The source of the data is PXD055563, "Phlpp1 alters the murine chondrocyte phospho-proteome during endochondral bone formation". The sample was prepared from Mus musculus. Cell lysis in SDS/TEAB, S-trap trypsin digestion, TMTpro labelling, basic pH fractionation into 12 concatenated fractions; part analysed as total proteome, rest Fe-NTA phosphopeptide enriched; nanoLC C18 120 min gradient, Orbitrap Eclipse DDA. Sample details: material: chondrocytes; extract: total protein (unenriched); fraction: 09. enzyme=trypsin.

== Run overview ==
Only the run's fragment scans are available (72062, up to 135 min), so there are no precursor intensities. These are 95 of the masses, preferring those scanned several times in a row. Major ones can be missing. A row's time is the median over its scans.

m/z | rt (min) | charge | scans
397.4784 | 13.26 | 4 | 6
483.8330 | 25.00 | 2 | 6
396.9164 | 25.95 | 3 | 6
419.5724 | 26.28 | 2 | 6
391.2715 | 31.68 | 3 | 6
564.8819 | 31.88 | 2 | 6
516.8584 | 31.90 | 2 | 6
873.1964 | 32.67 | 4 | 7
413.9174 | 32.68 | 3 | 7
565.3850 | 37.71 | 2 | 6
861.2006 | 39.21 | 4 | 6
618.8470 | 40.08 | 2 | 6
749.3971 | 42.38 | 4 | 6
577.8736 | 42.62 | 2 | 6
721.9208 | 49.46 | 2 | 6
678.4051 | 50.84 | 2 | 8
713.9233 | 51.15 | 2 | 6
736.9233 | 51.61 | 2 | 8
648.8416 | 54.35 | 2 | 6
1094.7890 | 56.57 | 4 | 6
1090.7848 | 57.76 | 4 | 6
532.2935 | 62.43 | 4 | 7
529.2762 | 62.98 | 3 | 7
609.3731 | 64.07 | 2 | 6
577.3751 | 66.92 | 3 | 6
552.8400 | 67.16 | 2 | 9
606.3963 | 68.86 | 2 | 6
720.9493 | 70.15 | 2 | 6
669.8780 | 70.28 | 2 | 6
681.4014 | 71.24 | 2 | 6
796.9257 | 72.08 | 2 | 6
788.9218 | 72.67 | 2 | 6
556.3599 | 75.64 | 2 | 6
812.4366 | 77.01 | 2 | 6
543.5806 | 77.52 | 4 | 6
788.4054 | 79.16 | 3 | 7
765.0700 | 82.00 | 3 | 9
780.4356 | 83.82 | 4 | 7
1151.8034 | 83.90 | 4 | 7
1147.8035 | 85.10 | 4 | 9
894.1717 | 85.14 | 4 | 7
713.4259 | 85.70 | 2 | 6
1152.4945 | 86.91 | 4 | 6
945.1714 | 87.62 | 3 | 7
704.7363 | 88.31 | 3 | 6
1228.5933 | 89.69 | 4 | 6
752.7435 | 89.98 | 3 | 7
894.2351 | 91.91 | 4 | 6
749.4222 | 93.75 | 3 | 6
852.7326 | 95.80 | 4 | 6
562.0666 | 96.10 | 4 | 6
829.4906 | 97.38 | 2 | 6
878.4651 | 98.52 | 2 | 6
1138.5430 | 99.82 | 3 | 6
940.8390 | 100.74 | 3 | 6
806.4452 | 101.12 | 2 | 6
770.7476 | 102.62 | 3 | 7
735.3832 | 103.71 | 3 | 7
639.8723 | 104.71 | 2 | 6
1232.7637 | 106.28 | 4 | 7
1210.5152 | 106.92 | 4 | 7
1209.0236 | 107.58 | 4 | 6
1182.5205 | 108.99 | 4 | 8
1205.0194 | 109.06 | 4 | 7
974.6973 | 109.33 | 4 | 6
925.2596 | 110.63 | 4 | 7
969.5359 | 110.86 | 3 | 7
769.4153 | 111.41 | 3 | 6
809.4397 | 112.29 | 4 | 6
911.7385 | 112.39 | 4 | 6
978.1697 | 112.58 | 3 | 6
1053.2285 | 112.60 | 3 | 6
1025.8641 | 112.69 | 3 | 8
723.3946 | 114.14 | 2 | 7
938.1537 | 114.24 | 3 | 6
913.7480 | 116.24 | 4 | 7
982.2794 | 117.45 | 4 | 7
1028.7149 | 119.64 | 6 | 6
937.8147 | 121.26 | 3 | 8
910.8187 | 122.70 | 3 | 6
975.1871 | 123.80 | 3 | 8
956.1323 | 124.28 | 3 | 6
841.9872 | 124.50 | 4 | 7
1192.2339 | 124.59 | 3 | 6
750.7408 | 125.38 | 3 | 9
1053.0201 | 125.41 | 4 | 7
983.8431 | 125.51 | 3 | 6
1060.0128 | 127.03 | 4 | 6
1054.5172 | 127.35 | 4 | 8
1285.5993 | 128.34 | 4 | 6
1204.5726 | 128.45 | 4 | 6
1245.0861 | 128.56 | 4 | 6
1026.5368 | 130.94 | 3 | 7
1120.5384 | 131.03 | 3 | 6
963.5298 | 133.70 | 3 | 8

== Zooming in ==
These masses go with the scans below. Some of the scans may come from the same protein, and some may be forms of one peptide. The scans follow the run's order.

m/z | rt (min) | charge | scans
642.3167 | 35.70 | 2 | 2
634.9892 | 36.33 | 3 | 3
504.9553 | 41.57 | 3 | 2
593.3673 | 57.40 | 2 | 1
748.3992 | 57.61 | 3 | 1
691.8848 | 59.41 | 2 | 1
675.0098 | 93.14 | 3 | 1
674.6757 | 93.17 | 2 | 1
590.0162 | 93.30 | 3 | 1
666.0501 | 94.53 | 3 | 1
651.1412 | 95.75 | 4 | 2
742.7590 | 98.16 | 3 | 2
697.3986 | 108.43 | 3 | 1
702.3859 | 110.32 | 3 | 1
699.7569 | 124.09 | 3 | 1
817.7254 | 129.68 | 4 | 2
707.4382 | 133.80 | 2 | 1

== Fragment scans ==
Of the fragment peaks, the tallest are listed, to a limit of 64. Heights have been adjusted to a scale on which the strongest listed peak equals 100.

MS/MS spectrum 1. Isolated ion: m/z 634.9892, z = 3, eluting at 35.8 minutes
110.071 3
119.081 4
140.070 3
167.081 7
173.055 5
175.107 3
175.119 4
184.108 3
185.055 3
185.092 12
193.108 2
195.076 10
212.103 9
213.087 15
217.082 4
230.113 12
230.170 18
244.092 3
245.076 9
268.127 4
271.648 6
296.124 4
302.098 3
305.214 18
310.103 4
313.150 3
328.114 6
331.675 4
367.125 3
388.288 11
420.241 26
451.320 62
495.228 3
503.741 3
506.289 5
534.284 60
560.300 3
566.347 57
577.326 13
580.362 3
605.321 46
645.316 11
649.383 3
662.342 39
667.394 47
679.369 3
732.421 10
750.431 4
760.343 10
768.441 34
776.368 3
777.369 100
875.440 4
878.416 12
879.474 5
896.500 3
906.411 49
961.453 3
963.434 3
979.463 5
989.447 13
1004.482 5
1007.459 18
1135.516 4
First choice: (tmtpro)-DNAGDETQTTDK(tmtpro) (high, 99%)
Identified fragments:
173.055	int(GD)
212.103	int(TQ-H2O)
217.082	int(TD)
230.113	int(TQ)
244.092	int(AGD)
245.076	int(DE)
302.098	int(GDE)
305.214	intact tag
420.241	b(1)
451.320	y(1)
506.289	a(2)
534.284	b(2)
566.347	y(2)
577.326	a(3)
605.321	b(3)
645.316	b(4)-NH3
649.383	y(3)-H2O
662.342	b(4)
667.394	y(3)
750.431	y(4)-H2O
760.343	b(5)-NH3
768.441	y(4)
777.369	b(5)
878.416	a(6)
879.474	y(5)-NH3
896.500	y(5)
906.411	b(6)
979.463	a(7)
989.447	b(7)-H2O
1007.459	b(7)
1135.516	b(8)

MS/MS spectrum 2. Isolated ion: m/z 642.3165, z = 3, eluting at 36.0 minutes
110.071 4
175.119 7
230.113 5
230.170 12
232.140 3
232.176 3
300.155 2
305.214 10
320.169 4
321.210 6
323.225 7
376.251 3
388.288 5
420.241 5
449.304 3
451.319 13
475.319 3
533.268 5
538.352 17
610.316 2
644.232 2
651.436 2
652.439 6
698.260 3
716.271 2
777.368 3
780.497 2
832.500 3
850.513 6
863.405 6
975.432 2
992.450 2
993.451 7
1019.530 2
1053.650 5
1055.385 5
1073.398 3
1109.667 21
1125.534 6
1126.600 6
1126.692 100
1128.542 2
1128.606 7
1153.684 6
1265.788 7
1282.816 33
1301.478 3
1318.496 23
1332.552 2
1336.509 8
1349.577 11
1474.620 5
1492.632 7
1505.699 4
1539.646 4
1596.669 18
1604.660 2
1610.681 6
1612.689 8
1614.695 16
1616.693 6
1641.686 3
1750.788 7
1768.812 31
First choice: unassigned

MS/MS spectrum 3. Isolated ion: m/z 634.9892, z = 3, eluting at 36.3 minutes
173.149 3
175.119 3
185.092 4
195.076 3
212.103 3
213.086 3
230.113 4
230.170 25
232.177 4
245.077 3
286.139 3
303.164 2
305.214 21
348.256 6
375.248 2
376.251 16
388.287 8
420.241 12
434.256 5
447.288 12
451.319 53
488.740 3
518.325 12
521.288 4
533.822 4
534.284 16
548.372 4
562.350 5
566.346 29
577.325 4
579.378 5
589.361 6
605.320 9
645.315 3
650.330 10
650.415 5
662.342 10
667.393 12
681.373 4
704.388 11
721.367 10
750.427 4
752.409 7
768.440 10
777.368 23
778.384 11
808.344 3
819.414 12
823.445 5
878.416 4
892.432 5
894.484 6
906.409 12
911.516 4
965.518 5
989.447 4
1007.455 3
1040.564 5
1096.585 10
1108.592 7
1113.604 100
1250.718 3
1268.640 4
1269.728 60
The same precursor as scan 1. Shared peaks include that scan's b(4), b(5), b(6), b(7), y(1), y(2), y(3) and y(4).
First choice: (tmtpro)-DNAGDETQTTDK(tmtpro) (high, 99%)
Identified fragments:
305.214	intact tag
420.241	b(1)
451.319	y(1)
534.284	b(2)
566.346	y(2)
577.325	a(3)
605.320	b(3)
645.315	b(4)-NH3
662.342	b(4)
667.393	y(3)
750.427	y(4)-H2O
768.440	y(4)
777.368	b(5)
878.416	a(6)
906.409	b(6)
989.447	b(7)-H2O
1007.455	b(7)
Probable second peptide in the scan: (tmtpro)-ESEAGNTEEAQK(tmtpro), 3+, precursor 634.33. Ions: b(2) 521.288, y(2) 579.378, b(3) 650.330, y(3) 650.415, b(4) 721.367, b(5) 778.384, b(6) 892.432

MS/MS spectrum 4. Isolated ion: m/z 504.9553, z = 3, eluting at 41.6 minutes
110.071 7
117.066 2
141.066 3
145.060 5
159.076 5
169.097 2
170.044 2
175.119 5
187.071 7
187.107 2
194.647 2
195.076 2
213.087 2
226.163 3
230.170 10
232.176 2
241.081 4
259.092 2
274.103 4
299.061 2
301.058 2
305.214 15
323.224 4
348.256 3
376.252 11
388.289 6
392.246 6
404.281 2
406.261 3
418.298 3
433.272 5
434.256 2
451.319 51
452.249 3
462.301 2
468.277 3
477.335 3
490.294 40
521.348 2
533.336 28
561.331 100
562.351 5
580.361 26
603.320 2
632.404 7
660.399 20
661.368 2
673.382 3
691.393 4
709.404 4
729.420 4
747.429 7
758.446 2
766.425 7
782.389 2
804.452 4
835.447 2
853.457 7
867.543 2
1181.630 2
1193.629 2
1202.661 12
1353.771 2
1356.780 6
First choice: (tmtpro)-AGGAVSGEEK(tmtpro) (high, 99%)
Identified fragments:
117.066	int(SG-CO)
145.060	int(SG)
159.076	int(GE-CO)
169.097	int(VS-H2O)
187.071	int(GE)
187.107	int(VS)
226.163	y(1)++
241.081	int(EE-H2O)
259.092	int(EE)
274.103	int(SGE)
305.214	intact tag
348.256	a(1)
376.252	b(1)
433.272	b(2)
451.319	y(1)
462.301	a(3)
490.294	b(3)
533.336	a(4)
561.331	b(4)
562.351	y(2)-H2O
580.361	y(2)
632.404	a(5)
660.399	b(5)
691.393	y(3)-H2O
709.404	y(3)
729.420	b(6)-H2O
747.429	b(6)
766.425	y(4)
804.452	b(7)
835.447	y(5)-H2O
853.457	y(5)

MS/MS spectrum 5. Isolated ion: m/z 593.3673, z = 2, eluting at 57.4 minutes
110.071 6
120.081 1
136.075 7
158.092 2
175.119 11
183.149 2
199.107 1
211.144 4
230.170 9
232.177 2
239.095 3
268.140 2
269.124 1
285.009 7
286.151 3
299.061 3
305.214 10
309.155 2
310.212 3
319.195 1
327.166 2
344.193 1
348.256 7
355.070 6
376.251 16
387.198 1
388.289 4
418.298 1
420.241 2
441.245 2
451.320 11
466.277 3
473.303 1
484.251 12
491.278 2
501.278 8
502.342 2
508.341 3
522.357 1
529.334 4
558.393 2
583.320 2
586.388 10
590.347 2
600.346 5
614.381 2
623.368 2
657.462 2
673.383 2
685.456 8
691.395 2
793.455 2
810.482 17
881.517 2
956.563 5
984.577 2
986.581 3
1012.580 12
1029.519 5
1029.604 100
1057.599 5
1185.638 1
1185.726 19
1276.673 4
First choice: (tmtpro)-APLVPTQR (high, 98%)
Identified fragments:
158.092	y(1)-NH3
175.119	y(1)
286.151	y(2)-NH3
305.214	intact tag
309.155	int(PTQ-H2O)
310.212	int(PLV)
327.166	int(PTQ)
348.256	a(1)
376.251	b(1)
387.198	y(3)-NH3
473.303	b(2)
484.251	y(4)-NH3
501.278	y(4)
558.393	a(3)
583.320	y(5)-NH3
586.388	b(3)
600.346	y(5)
657.462	a(4)
685.456	b(4)
793.455	y(7)-NH3
810.482	y(7)
1185.726	prec

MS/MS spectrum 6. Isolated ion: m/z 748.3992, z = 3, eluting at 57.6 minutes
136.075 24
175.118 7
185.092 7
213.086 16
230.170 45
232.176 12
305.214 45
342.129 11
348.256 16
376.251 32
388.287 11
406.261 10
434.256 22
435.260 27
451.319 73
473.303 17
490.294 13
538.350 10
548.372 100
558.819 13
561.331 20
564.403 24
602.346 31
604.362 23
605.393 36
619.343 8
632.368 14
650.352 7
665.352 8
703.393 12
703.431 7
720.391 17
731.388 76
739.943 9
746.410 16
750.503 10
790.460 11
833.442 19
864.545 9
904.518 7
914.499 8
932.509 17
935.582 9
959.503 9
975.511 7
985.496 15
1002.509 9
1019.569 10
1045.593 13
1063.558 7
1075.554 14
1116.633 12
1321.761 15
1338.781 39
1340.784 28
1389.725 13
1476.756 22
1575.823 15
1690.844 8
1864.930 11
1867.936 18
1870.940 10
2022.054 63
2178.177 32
First choice: (tmtpro)-ALDVSASDEEM(ox)ARPK(tmtpro) (high, 99%)
Identified fragments:
305.214	intact tag
348.256	a(1)
376.251	b(1)
451.319	y(1)
548.372	y(2)
604.362	b(3)
703.431	b(4)
790.460	b(5)
1063.558	b(8)
1116.633	y(7)-CH4SO
1389.725	y(10)-CH4SO
1476.756	y(11)-CH4SO
1575.823	y(12)-CH4SO
1690.844	y(13)-CH4SO
1867.936	y(14)

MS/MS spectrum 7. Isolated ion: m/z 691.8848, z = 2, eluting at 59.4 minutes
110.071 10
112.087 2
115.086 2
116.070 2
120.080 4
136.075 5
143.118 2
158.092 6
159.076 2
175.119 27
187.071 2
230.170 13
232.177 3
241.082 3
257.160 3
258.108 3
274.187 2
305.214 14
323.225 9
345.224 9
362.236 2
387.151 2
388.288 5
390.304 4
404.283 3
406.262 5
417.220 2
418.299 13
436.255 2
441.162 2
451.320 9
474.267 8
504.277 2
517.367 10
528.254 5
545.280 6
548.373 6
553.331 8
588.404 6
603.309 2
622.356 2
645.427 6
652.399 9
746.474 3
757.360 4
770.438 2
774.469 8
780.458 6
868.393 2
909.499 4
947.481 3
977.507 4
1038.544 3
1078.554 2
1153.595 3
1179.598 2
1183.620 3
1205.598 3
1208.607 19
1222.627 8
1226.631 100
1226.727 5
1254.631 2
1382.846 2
First choice: (tmtpro)-TFVQEEAVR (high, 99%)
Identified fragments:
112.087	imm. R-NH3
120.080	imm. F
158.092	y(1)-NH3
175.119	y(1)
257.160	y(2)-NH3
274.187	y(2)
305.214	intact tag
345.224	y(3)
387.151	int(QEE)
406.262	b(1)
474.267	y(4)
553.331	b(2)
603.309	y(5)
652.399	b(3)
780.458	b(4)
909.499	b(5)
977.507	y(8)
1038.544	b(6)

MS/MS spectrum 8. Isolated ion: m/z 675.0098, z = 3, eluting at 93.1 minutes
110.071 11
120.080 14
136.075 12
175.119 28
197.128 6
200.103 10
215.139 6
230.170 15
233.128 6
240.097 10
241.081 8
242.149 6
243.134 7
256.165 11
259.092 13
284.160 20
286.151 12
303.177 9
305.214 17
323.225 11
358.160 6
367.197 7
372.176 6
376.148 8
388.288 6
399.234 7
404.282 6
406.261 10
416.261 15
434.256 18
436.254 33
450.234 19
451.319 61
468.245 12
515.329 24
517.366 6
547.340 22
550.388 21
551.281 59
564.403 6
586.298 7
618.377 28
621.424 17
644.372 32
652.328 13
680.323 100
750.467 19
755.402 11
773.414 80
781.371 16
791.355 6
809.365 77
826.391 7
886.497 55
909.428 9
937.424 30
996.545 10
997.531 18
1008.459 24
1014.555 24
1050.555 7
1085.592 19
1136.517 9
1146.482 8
First choice: (tmtpro)-MDEEQAQIEEVLQR with an M+1 precursor (high, 99%)
Identified fragments:
175.119	y(1)
200.103	int(QA)
215.139	int(IE-CO)
241.081	int(EE-H2O)
242.149	int(QI)
243.134	int(IE)
259.092	int(EE)
286.151	y(2)-NH3
303.177	y(2)
305.214	intact tag
358.160	int(EEV)
372.176	int(IEE)
399.234	y(3)-NH3
416.261	y(3)
436.254	b(1)
515.329	y(4)
551.281	b(2)
644.372	y(5)
652.328	a(3)
680.323	b(3)
755.402	y(6)-H2O
773.414	y(6)
781.371	a(4)
791.355	b(4)-H2O
809.365	b(4)
886.497	y(7)
909.428	a(5)
937.424	b(5)
996.545	y(8)-H2O
997.531	y(8)-NH3
1008.459	b(6)
1014.555	y(8)
1085.592	y(9)
1136.517	b(7)

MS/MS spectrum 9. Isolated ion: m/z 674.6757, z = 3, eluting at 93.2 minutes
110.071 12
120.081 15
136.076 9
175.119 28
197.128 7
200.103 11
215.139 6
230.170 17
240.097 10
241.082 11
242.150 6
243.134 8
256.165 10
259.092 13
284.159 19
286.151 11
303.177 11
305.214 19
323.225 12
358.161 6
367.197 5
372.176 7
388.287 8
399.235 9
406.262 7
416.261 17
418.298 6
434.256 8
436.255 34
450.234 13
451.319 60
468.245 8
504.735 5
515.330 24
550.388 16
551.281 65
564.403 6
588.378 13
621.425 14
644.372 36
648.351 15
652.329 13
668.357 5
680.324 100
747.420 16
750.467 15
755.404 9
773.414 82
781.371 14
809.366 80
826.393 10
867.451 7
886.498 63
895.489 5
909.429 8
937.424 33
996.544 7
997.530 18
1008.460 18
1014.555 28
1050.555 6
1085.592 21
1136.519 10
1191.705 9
First choice: (tmtpro)-MDEEQAQIEEVLQR (high, 99%)
Identified fragments:
175.119	y(1)
200.103	int(QA)
215.139	int(IE-CO)
241.082	int(EE-H2O)
242.150	int(QI)
243.134	int(IE)
259.092	int(EE)
286.151	y(2)-NH3
303.177	y(2)
305.214	intact tag
358.161	int(EEV)
372.176	int(IEE)
399.235	y(3)-NH3
416.261	y(3)
436.255	b(1)
515.330	y(4)
551.281	b(2)
644.372	y(5)
652.329	a(3)
680.324	b(3)
755.404	y(6)-H2O
773.414	y(6)
781.371	a(4)
809.366	b(4)
886.498	y(7)
909.429	a(5)
937.424	b(5)
996.544	y(8)-H2O
997.530	y(8)-NH3
1008.460	b(6)
1014.555	y(8)
1085.592	y(9)
1136.519	b(7)

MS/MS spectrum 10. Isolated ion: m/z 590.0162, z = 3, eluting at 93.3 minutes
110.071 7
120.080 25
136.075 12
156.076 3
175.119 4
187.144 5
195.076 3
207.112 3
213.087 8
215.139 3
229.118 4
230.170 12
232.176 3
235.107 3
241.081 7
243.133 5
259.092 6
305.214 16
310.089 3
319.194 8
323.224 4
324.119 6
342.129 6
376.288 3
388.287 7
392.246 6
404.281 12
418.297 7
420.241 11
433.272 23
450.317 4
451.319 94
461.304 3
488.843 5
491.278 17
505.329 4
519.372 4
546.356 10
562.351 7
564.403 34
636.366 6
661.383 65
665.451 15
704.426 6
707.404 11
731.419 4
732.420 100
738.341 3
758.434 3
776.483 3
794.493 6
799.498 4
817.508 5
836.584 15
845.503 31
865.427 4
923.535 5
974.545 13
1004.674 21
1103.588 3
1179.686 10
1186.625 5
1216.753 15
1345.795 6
First choice: (tmtpro)-QLDAIEETIK(tmtpro) (high, 99%)
Identified fragments:
187.144	int(TI-CO)
215.139	int(TI)
229.118	int(LD)
241.081	int(EE-H2O)
243.133	int(IE)
259.092	int(EE)
305.214	intact tag
433.272	b(1)
451.319	y(1)
546.356	b(2)
564.403	y(2)
661.383	b(3)
665.451	y(3)
704.426	a(4)
732.420	b(4)
776.483	y(4)-H2O
794.493	y(4)
817.508	a(5)
845.503	b(5)
923.535	y(5)
974.545	b(6)
1103.588	b(7)
1186.625	b(8)-H2O

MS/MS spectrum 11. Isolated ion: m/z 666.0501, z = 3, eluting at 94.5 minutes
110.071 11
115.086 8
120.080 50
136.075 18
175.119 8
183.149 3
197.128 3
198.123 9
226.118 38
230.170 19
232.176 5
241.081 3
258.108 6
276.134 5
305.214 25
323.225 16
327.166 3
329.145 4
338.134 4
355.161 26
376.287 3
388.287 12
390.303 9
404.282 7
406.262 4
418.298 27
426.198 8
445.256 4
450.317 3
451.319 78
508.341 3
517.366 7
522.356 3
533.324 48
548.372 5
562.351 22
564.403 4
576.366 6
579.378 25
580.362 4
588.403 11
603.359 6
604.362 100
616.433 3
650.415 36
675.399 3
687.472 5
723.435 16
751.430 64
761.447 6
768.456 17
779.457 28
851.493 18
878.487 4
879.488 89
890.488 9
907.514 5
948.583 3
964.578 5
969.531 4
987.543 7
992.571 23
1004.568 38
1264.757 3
First choice: (tmtpro)-IDAFQLPQEAQK(tmtpro) (high, 99%)
Identified fragments:
120.080	imm. F
198.123	int(PQ-CO)
226.118	int(PQ)
258.108	int(QE)
276.134	int(FQ)
305.214	intact tag
329.145	int(QEA)
355.161	int(PQE)
390.303	a(1)
418.298	b(1)
426.198	int(PQEA)
445.256	y(5)-H2O++
451.319	y(1)
533.324	b(2)
562.351	y(2)-NH3
576.366	a(3)
579.378	y(2)
604.362	b(3)
650.415	y(3)
723.435	a(4)
751.430	b(4)
761.447	y(4)-H2O
779.457	y(4)
851.493	a(5)
879.488	b(5)
890.488	y(5)-NH3
907.514	y(5)
964.578	a(6)
987.543	y(6)-NH3
992.571	b(6)
1004.568	y(6)

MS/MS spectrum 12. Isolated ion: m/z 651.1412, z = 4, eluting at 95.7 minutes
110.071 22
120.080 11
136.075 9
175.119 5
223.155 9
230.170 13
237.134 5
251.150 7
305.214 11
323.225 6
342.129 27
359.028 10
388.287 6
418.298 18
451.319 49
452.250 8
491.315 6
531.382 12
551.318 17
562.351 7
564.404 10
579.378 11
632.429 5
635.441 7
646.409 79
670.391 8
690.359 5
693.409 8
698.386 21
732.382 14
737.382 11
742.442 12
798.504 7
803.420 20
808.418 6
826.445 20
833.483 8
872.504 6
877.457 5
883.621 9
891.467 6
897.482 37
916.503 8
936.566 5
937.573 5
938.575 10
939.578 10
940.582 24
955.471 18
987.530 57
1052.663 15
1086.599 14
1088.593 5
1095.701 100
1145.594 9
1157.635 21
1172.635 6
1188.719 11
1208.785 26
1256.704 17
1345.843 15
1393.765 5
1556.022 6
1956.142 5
First choice: (tmtpro)-LLDPEDVAVHLPDK(tmtpro)K(tmtpro) (high, 99%)
Identified fragments:
110.071	imm. H
223.155	int(HL-CO)
237.134	int(VH)
251.150	int(HL)
305.214	intact tag
342.129	int(DPE)
418.298	b(1)
451.319	y(1)
491.315	y(3)-NH3++
531.382	b(2)
646.409	b(3)
872.504	b(5)
883.621	y(2)
987.530	b(6)
1086.599	b(7)
1095.701	y(4)
1157.635	b(8)
1208.785	y(5)
1256.704	b(9)
1345.843	y(6)
1393.765	b(10)
1956.142	y(12)
Probable second peptide in the scan: (tmtpro)-SVMDATQIAGLNC(cam)LR, 3+, precursor 651.68. Ions: y(1) 175.119, y(6) 732.382, b(4) 737.382, y(7) 803.420, b(5) 808.418, y(8) 916.503

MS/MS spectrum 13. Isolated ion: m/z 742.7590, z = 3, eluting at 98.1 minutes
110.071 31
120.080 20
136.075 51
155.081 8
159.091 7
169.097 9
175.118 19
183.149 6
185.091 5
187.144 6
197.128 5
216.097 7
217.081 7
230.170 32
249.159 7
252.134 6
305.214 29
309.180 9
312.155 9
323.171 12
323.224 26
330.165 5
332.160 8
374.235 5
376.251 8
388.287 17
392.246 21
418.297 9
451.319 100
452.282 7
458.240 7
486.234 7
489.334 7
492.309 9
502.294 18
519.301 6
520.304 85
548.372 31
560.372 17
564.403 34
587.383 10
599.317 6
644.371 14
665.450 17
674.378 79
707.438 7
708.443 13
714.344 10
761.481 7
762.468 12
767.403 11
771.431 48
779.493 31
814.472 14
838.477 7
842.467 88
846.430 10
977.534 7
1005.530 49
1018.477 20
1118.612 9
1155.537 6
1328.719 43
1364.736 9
First choice: (tmtpro)-SQPGPAYLDTLNTLK(tmtpro) (high, 99%)
Identified fragments:
136.075	imm. Y
155.081	int(PG)
169.097	int(PA)
216.097	int(NT)
217.081	int(DT)
252.134	int(PGP)
305.214	intact tag
312.155	int(LDT-H2O)
323.171	int(PGPA)
330.165	int(LDT)
332.160	int(PAY)
392.246	b(1)
451.319	y(1)
486.234	int(PGPAY)
492.309	a(2)
502.294	b(2)-H2O
520.304	b(2)
564.403	y(2)
599.317	int(PGPAYL)
665.450	y(3)
674.378	b(4)
761.481	y(4)-H2O
762.468	y(4)-NH3
771.431	b(5)
779.493	y(4)
814.472	a(6)
842.467	b(6)
977.534	a(7)
1005.530	b(7)
1118.612	b(8)

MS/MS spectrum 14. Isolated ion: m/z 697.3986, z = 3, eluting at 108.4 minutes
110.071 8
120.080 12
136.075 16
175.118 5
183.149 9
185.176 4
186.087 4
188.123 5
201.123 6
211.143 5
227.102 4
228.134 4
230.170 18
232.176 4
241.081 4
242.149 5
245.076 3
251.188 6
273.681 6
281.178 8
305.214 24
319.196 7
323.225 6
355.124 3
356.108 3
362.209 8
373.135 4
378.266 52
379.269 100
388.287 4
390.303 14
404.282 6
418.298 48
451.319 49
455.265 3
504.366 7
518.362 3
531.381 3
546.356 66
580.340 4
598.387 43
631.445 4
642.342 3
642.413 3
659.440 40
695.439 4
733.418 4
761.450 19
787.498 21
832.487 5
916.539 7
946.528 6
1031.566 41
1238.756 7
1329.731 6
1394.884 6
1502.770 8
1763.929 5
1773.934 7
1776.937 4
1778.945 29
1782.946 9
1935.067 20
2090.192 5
First choice: (tmtpro)-IQLQEDINAYFK(tmtpro) (high, 99%)
Identified fragments:
120.080	imm. F
136.075	imm. Y
186.087	int(NA)
228.134	int(IN)
242.149	int(QL)
245.076	int(ED)
305.214	intact tag
355.124	int(QED-H2O)
373.135	int(QED)
390.303	a(1)
418.298	b(1)
451.319	y(1)
518.362	a(2)
546.356	b(2)
598.387	y(2)
631.445	a(3)
642.413	b(3)-NH3
659.440	b(3)
761.450	y(3)
787.498	b(4)
832.487	y(4)
916.539	b(5)
946.528	y(5)
1031.566	b(6)
1329.731	b(9)

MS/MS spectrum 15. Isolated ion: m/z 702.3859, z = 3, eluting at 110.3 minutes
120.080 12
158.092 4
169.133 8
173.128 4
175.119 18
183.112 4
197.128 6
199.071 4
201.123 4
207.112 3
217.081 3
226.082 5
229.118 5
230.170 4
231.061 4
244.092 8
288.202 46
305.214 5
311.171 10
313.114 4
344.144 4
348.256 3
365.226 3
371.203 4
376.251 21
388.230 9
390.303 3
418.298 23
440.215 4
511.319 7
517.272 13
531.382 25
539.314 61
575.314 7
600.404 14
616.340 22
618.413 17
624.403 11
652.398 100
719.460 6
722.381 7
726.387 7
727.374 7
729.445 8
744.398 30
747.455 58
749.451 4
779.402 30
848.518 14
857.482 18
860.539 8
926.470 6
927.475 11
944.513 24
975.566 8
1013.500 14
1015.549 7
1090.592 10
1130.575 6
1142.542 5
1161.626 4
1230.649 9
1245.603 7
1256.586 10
First choice: (tmtpro)-LLSELDDASLQVENVR (high, 99%)
Identified fragments:
158.092	y(1)-NH3
173.128	int(LS-CO)
175.119	y(1)
183.112	int(LS-H2O)
199.071	int(SE-H2O)
201.123	int(LS)
217.081	int(SE)
226.082	int(EN-H2O)
229.118	int(LD)
231.061	int(DD)
244.092	int(EN)
305.214	intact tag
344.144	int(LDD)
371.203	y(3)-NH3
388.230	y(3)
390.303	a(1)
418.298	b(1)
517.272	y(4)
531.382	b(2)
600.404	b(3)-H2O
616.340	y(5)
618.413	b(3)
719.460	a(4)
726.387	y(6)-H2O
727.374	y(6)-NH3
729.445	b(4)-H2O
744.398	y(6)
747.455	b(4)
857.482	y(7)
860.539	b(5)
944.513	y(8)
975.566	b(6)
1015.549	y(9)
1090.592	b(7)
1130.575	y(10)
1161.626	b(8)
1230.649	b(9)-H2O
1245.603	y(11)
Probable second peptide in the scan: (tmtpro)-AYLPVNESFGFTADLR, 3+, precursor 702.04. Ions: y(2) 288.202, b(2) 539.314, y(5) 575.314, b(3) 652.398, y(6) 722.381, b(4) 749.451, y(7) 779.402, b(5) 848.518, y(8) 926.470, y(9) 1013.500, y(10) 1142.542, y(11) 1256.586

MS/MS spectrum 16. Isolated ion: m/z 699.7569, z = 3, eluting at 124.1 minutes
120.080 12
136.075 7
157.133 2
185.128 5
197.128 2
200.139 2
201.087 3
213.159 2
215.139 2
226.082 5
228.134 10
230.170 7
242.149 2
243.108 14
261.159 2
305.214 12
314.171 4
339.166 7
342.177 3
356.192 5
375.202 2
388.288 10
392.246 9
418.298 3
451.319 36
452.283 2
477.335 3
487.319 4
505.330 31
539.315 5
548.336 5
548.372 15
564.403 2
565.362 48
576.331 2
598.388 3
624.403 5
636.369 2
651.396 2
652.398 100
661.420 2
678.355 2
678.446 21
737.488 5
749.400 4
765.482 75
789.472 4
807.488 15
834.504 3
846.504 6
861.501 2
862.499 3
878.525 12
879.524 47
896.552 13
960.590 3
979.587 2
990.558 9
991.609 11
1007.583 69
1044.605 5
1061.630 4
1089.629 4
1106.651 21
First choice: (tmtpro)-SIFLNQVLAEINK(tmtpro) (high, 99%)
Identified fragments:
120.080	imm. F
157.133	int(LA-CO)
185.128	int(LA)
200.139	int(LN-CO)
201.087	int(AE)
213.159	int(VL)
228.134	int(LN)
243.108	int(NQ)
261.159	int(IF)
305.214	intact tag
314.171	int(LAE)
342.177	int(NQV)
356.192	int(LNQ)
375.202	int(FLN)
392.246	b(1)
451.319	y(1)
477.335	a(2)
487.319	b(2)-H2O
505.330	b(2)
548.336	y(2)-NH3
565.362	y(2)
624.403	a(3)
652.398	b(3)
661.420	y(3)-NH3
678.446	y(3)
737.488	a(4)
765.482	b(4)
789.472	y(4)-H2O
807.488	y(4)
862.499	b(5)-NH3
878.525	y(5)
879.524	b(5)
979.587	a(6)
990.558	b(6)-NH3
991.609	y(6)
1007.583	b(6)
1089.629	b(7)-NH3
1106.651	b(7)

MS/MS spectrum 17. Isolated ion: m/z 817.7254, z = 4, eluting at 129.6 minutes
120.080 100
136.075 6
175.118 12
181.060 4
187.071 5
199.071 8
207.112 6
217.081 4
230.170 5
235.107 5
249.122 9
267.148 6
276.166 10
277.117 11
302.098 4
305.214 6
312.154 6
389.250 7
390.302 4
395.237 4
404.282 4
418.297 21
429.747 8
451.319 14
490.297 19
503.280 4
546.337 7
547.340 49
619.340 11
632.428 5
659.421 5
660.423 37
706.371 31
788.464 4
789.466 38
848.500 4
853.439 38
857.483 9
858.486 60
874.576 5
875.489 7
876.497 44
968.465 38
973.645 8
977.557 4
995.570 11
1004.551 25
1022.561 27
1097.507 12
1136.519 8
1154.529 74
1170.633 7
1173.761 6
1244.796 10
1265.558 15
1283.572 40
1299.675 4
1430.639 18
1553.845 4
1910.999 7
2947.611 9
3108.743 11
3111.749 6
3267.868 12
First choice: (tmtpro)-VDGDALMK(tmtpro)DVEEIATVVVAK(tmtpro)PR (fairly high, 90%)
Identified fragments:
175.118	y(1)
305.214	intact tag
404.282	b(1)
874.576	y(5)
973.645	y(6)
1173.761	y(8)
1244.796	y(9)
1553.845	b(9)
1910.999	b(12)
3267.868	prec
Probable second peptide in the scan: (tmtpro)-IEIESFFEGEDFSETLTR, 3+, precursor 818.41. Ions: y(2) 276.166, y(3) 389.250, y(4) 490.297, b(2) 547.340, y(5) 619.340, b(3) 660.423, y(6) 706.371, b(4) 789.466, y(7) 853.439, b(5) 876.497, y(8) 968.465, y(9) 1097.507, y(10) 1154.529, b(7) 1170.633, y(11) 1283.572, b(8) 1299.675, y(12) 1430.639

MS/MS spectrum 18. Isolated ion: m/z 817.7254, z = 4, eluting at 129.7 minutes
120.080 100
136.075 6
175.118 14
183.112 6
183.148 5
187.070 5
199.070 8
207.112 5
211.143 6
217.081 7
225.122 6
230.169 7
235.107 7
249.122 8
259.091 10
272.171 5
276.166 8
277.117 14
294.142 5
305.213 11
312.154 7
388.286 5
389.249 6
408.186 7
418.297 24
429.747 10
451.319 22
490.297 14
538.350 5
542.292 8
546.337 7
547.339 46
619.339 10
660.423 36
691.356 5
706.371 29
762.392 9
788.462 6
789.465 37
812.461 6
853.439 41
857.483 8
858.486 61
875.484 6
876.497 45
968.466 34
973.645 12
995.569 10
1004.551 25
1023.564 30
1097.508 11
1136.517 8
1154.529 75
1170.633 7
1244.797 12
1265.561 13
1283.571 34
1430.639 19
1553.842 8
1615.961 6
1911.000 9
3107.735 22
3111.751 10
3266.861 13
Same precursor as scan 17 and at about the same time. The peaks in common include that scan's b(9), b(12), y(1), y(6) and y(9).
First choice: (tmtpro)-VDGDALMK(tmtpro)DVEEIATVVVAK(tmtpro)PR (fairly high, 90%)
Identified fragments:
175.118	y(1)
272.171	y(2)
305.213	intact tag
691.356	b(4)
762.392	b(5)
875.484	b(6)
973.645	y(6)
1244.797	y(9)
1553.842	b(9)
1615.961	y(12)
1911.000	b(12)
Probable second peptide in the scan: (tmtpro)-IEIESFFEGEDFSETLTR, 3+, precursor 818.41. Ions: y(2) 276.166, y(3) 389.249, y(4) 490.297, b(2) 547.339, y(5) 619.339, b(3) 660.423, y(6) 706.371, b(4) 789.465, y(7) 853.439, b(5) 876.497, y(8) 968.466, b(6) 1023.564, y(9) 1097.508, y(10) 1154.529, b(7) 1170.633, y(11) 1283.571, y(12) 1430.639

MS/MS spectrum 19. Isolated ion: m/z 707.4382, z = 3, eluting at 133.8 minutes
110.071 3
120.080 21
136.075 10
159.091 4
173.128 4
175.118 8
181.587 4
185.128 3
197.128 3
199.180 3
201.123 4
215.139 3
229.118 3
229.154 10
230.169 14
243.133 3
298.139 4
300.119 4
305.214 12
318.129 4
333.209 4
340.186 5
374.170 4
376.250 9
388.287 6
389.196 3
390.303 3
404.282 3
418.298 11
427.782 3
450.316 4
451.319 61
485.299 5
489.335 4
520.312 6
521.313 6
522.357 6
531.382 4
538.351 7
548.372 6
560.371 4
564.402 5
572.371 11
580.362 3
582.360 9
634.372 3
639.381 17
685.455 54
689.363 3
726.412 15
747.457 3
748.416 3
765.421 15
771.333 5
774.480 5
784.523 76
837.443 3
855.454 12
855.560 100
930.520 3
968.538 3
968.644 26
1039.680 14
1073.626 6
First choice: (tmtpro)-APVLVALALIESGMK(tmtpro) (high, 99%)
Identified fragments:
185.128	int(AL)
197.128	int(PV)
215.139	int(IE-CO)
243.133	int(IE)
305.214	intact tag
376.250	b(1)
451.319	y(1)
572.371	b(3)
582.360	y(2)
639.381	y(3)
685.455	b(4)
726.412	y(4)
784.523	b(5)
837.443	y(5)-H2O
855.454	y(5)
855.560	b(6)
968.538	y(6)
968.644	b(7)
1039.680	b(8)

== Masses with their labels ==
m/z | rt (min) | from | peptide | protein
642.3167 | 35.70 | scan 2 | unlabelled | -
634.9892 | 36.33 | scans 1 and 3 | (tmtpro)-DNAGDETQTTDK(tmtpro) | Pdpn
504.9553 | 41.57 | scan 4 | (tmtpro)-AGGAVSGEEK(tmtpro) | Apeh
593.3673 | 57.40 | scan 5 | (tmtpro)-APLVPTQR | Pdpn
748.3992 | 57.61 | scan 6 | (tmtpro)-ALDVSASDEEM(ox)ARPK(tmtpro) | Apeh
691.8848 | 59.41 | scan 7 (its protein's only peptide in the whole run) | (tmtpro)-TFVQEEAVR | Cep97 (rests on one peptide)
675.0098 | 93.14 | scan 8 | (tmtpro)-MDEEQAQIEEVLQR with an M+1 precursor | Utrn
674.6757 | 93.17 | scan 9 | (tmtpro)-MDEEQAQIEEVLQR | Utrn
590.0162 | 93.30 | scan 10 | (tmtpro)-QLDAIEETIK(tmtpro) | Utrn
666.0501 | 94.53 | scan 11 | (tmtpro)-IDAFQLPQEAQK(tmtpro) | Utrn
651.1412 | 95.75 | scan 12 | (tmtpro)-LLDPEDVAVHLPDK(tmtpro)K(tmtpro) | Utrn
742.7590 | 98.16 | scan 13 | (tmtpro)-SQPGPAYLDTLNTLK(tmtpro) | Utrn
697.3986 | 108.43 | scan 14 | (tmtpro)-IQLQEDINAYFK(tmtpro) | Utrn
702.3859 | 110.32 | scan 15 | (tmtpro)-LLSELDDASLQVENVR | Utrn
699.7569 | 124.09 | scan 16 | (tmtpro)-SIFLNQVLAEINK(tmtpro) | Exoc4
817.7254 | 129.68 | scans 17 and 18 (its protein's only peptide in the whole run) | (tmtpro)-VDGDALMK(tmtpro)DVEEIATVVVAK(tmtpro)PR | Llph (rests on one peptide)
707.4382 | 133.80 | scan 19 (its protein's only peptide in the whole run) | (tmtpro)-APVLVALALIESGMK(tmtpro) | Ptp4a3 (rests on one peptide)

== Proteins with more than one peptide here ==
- Scans 1, 3 and 5: 2 peptides of Podoplanin (Pdpn, Q62011). These scans cover residues 66-73 and 121-132 of its 172 residues.
- Scans 4 and 6: 2 peptides of Acylamino-acid-releasing enzyme (Apeh, Q8R146). These scans cover residues 109-118 and 181-195 of its 732 residues.
- Scans 8, 9, 10, 11, 12, 13, 14 and 15: 7 peptides of Utrophin (Utrn, E9Q6R7). These scans cover residues 227-241, 794-815, 906-920, 1368-1379, 1693-1708 and 1802-1815 of its 3430 residues.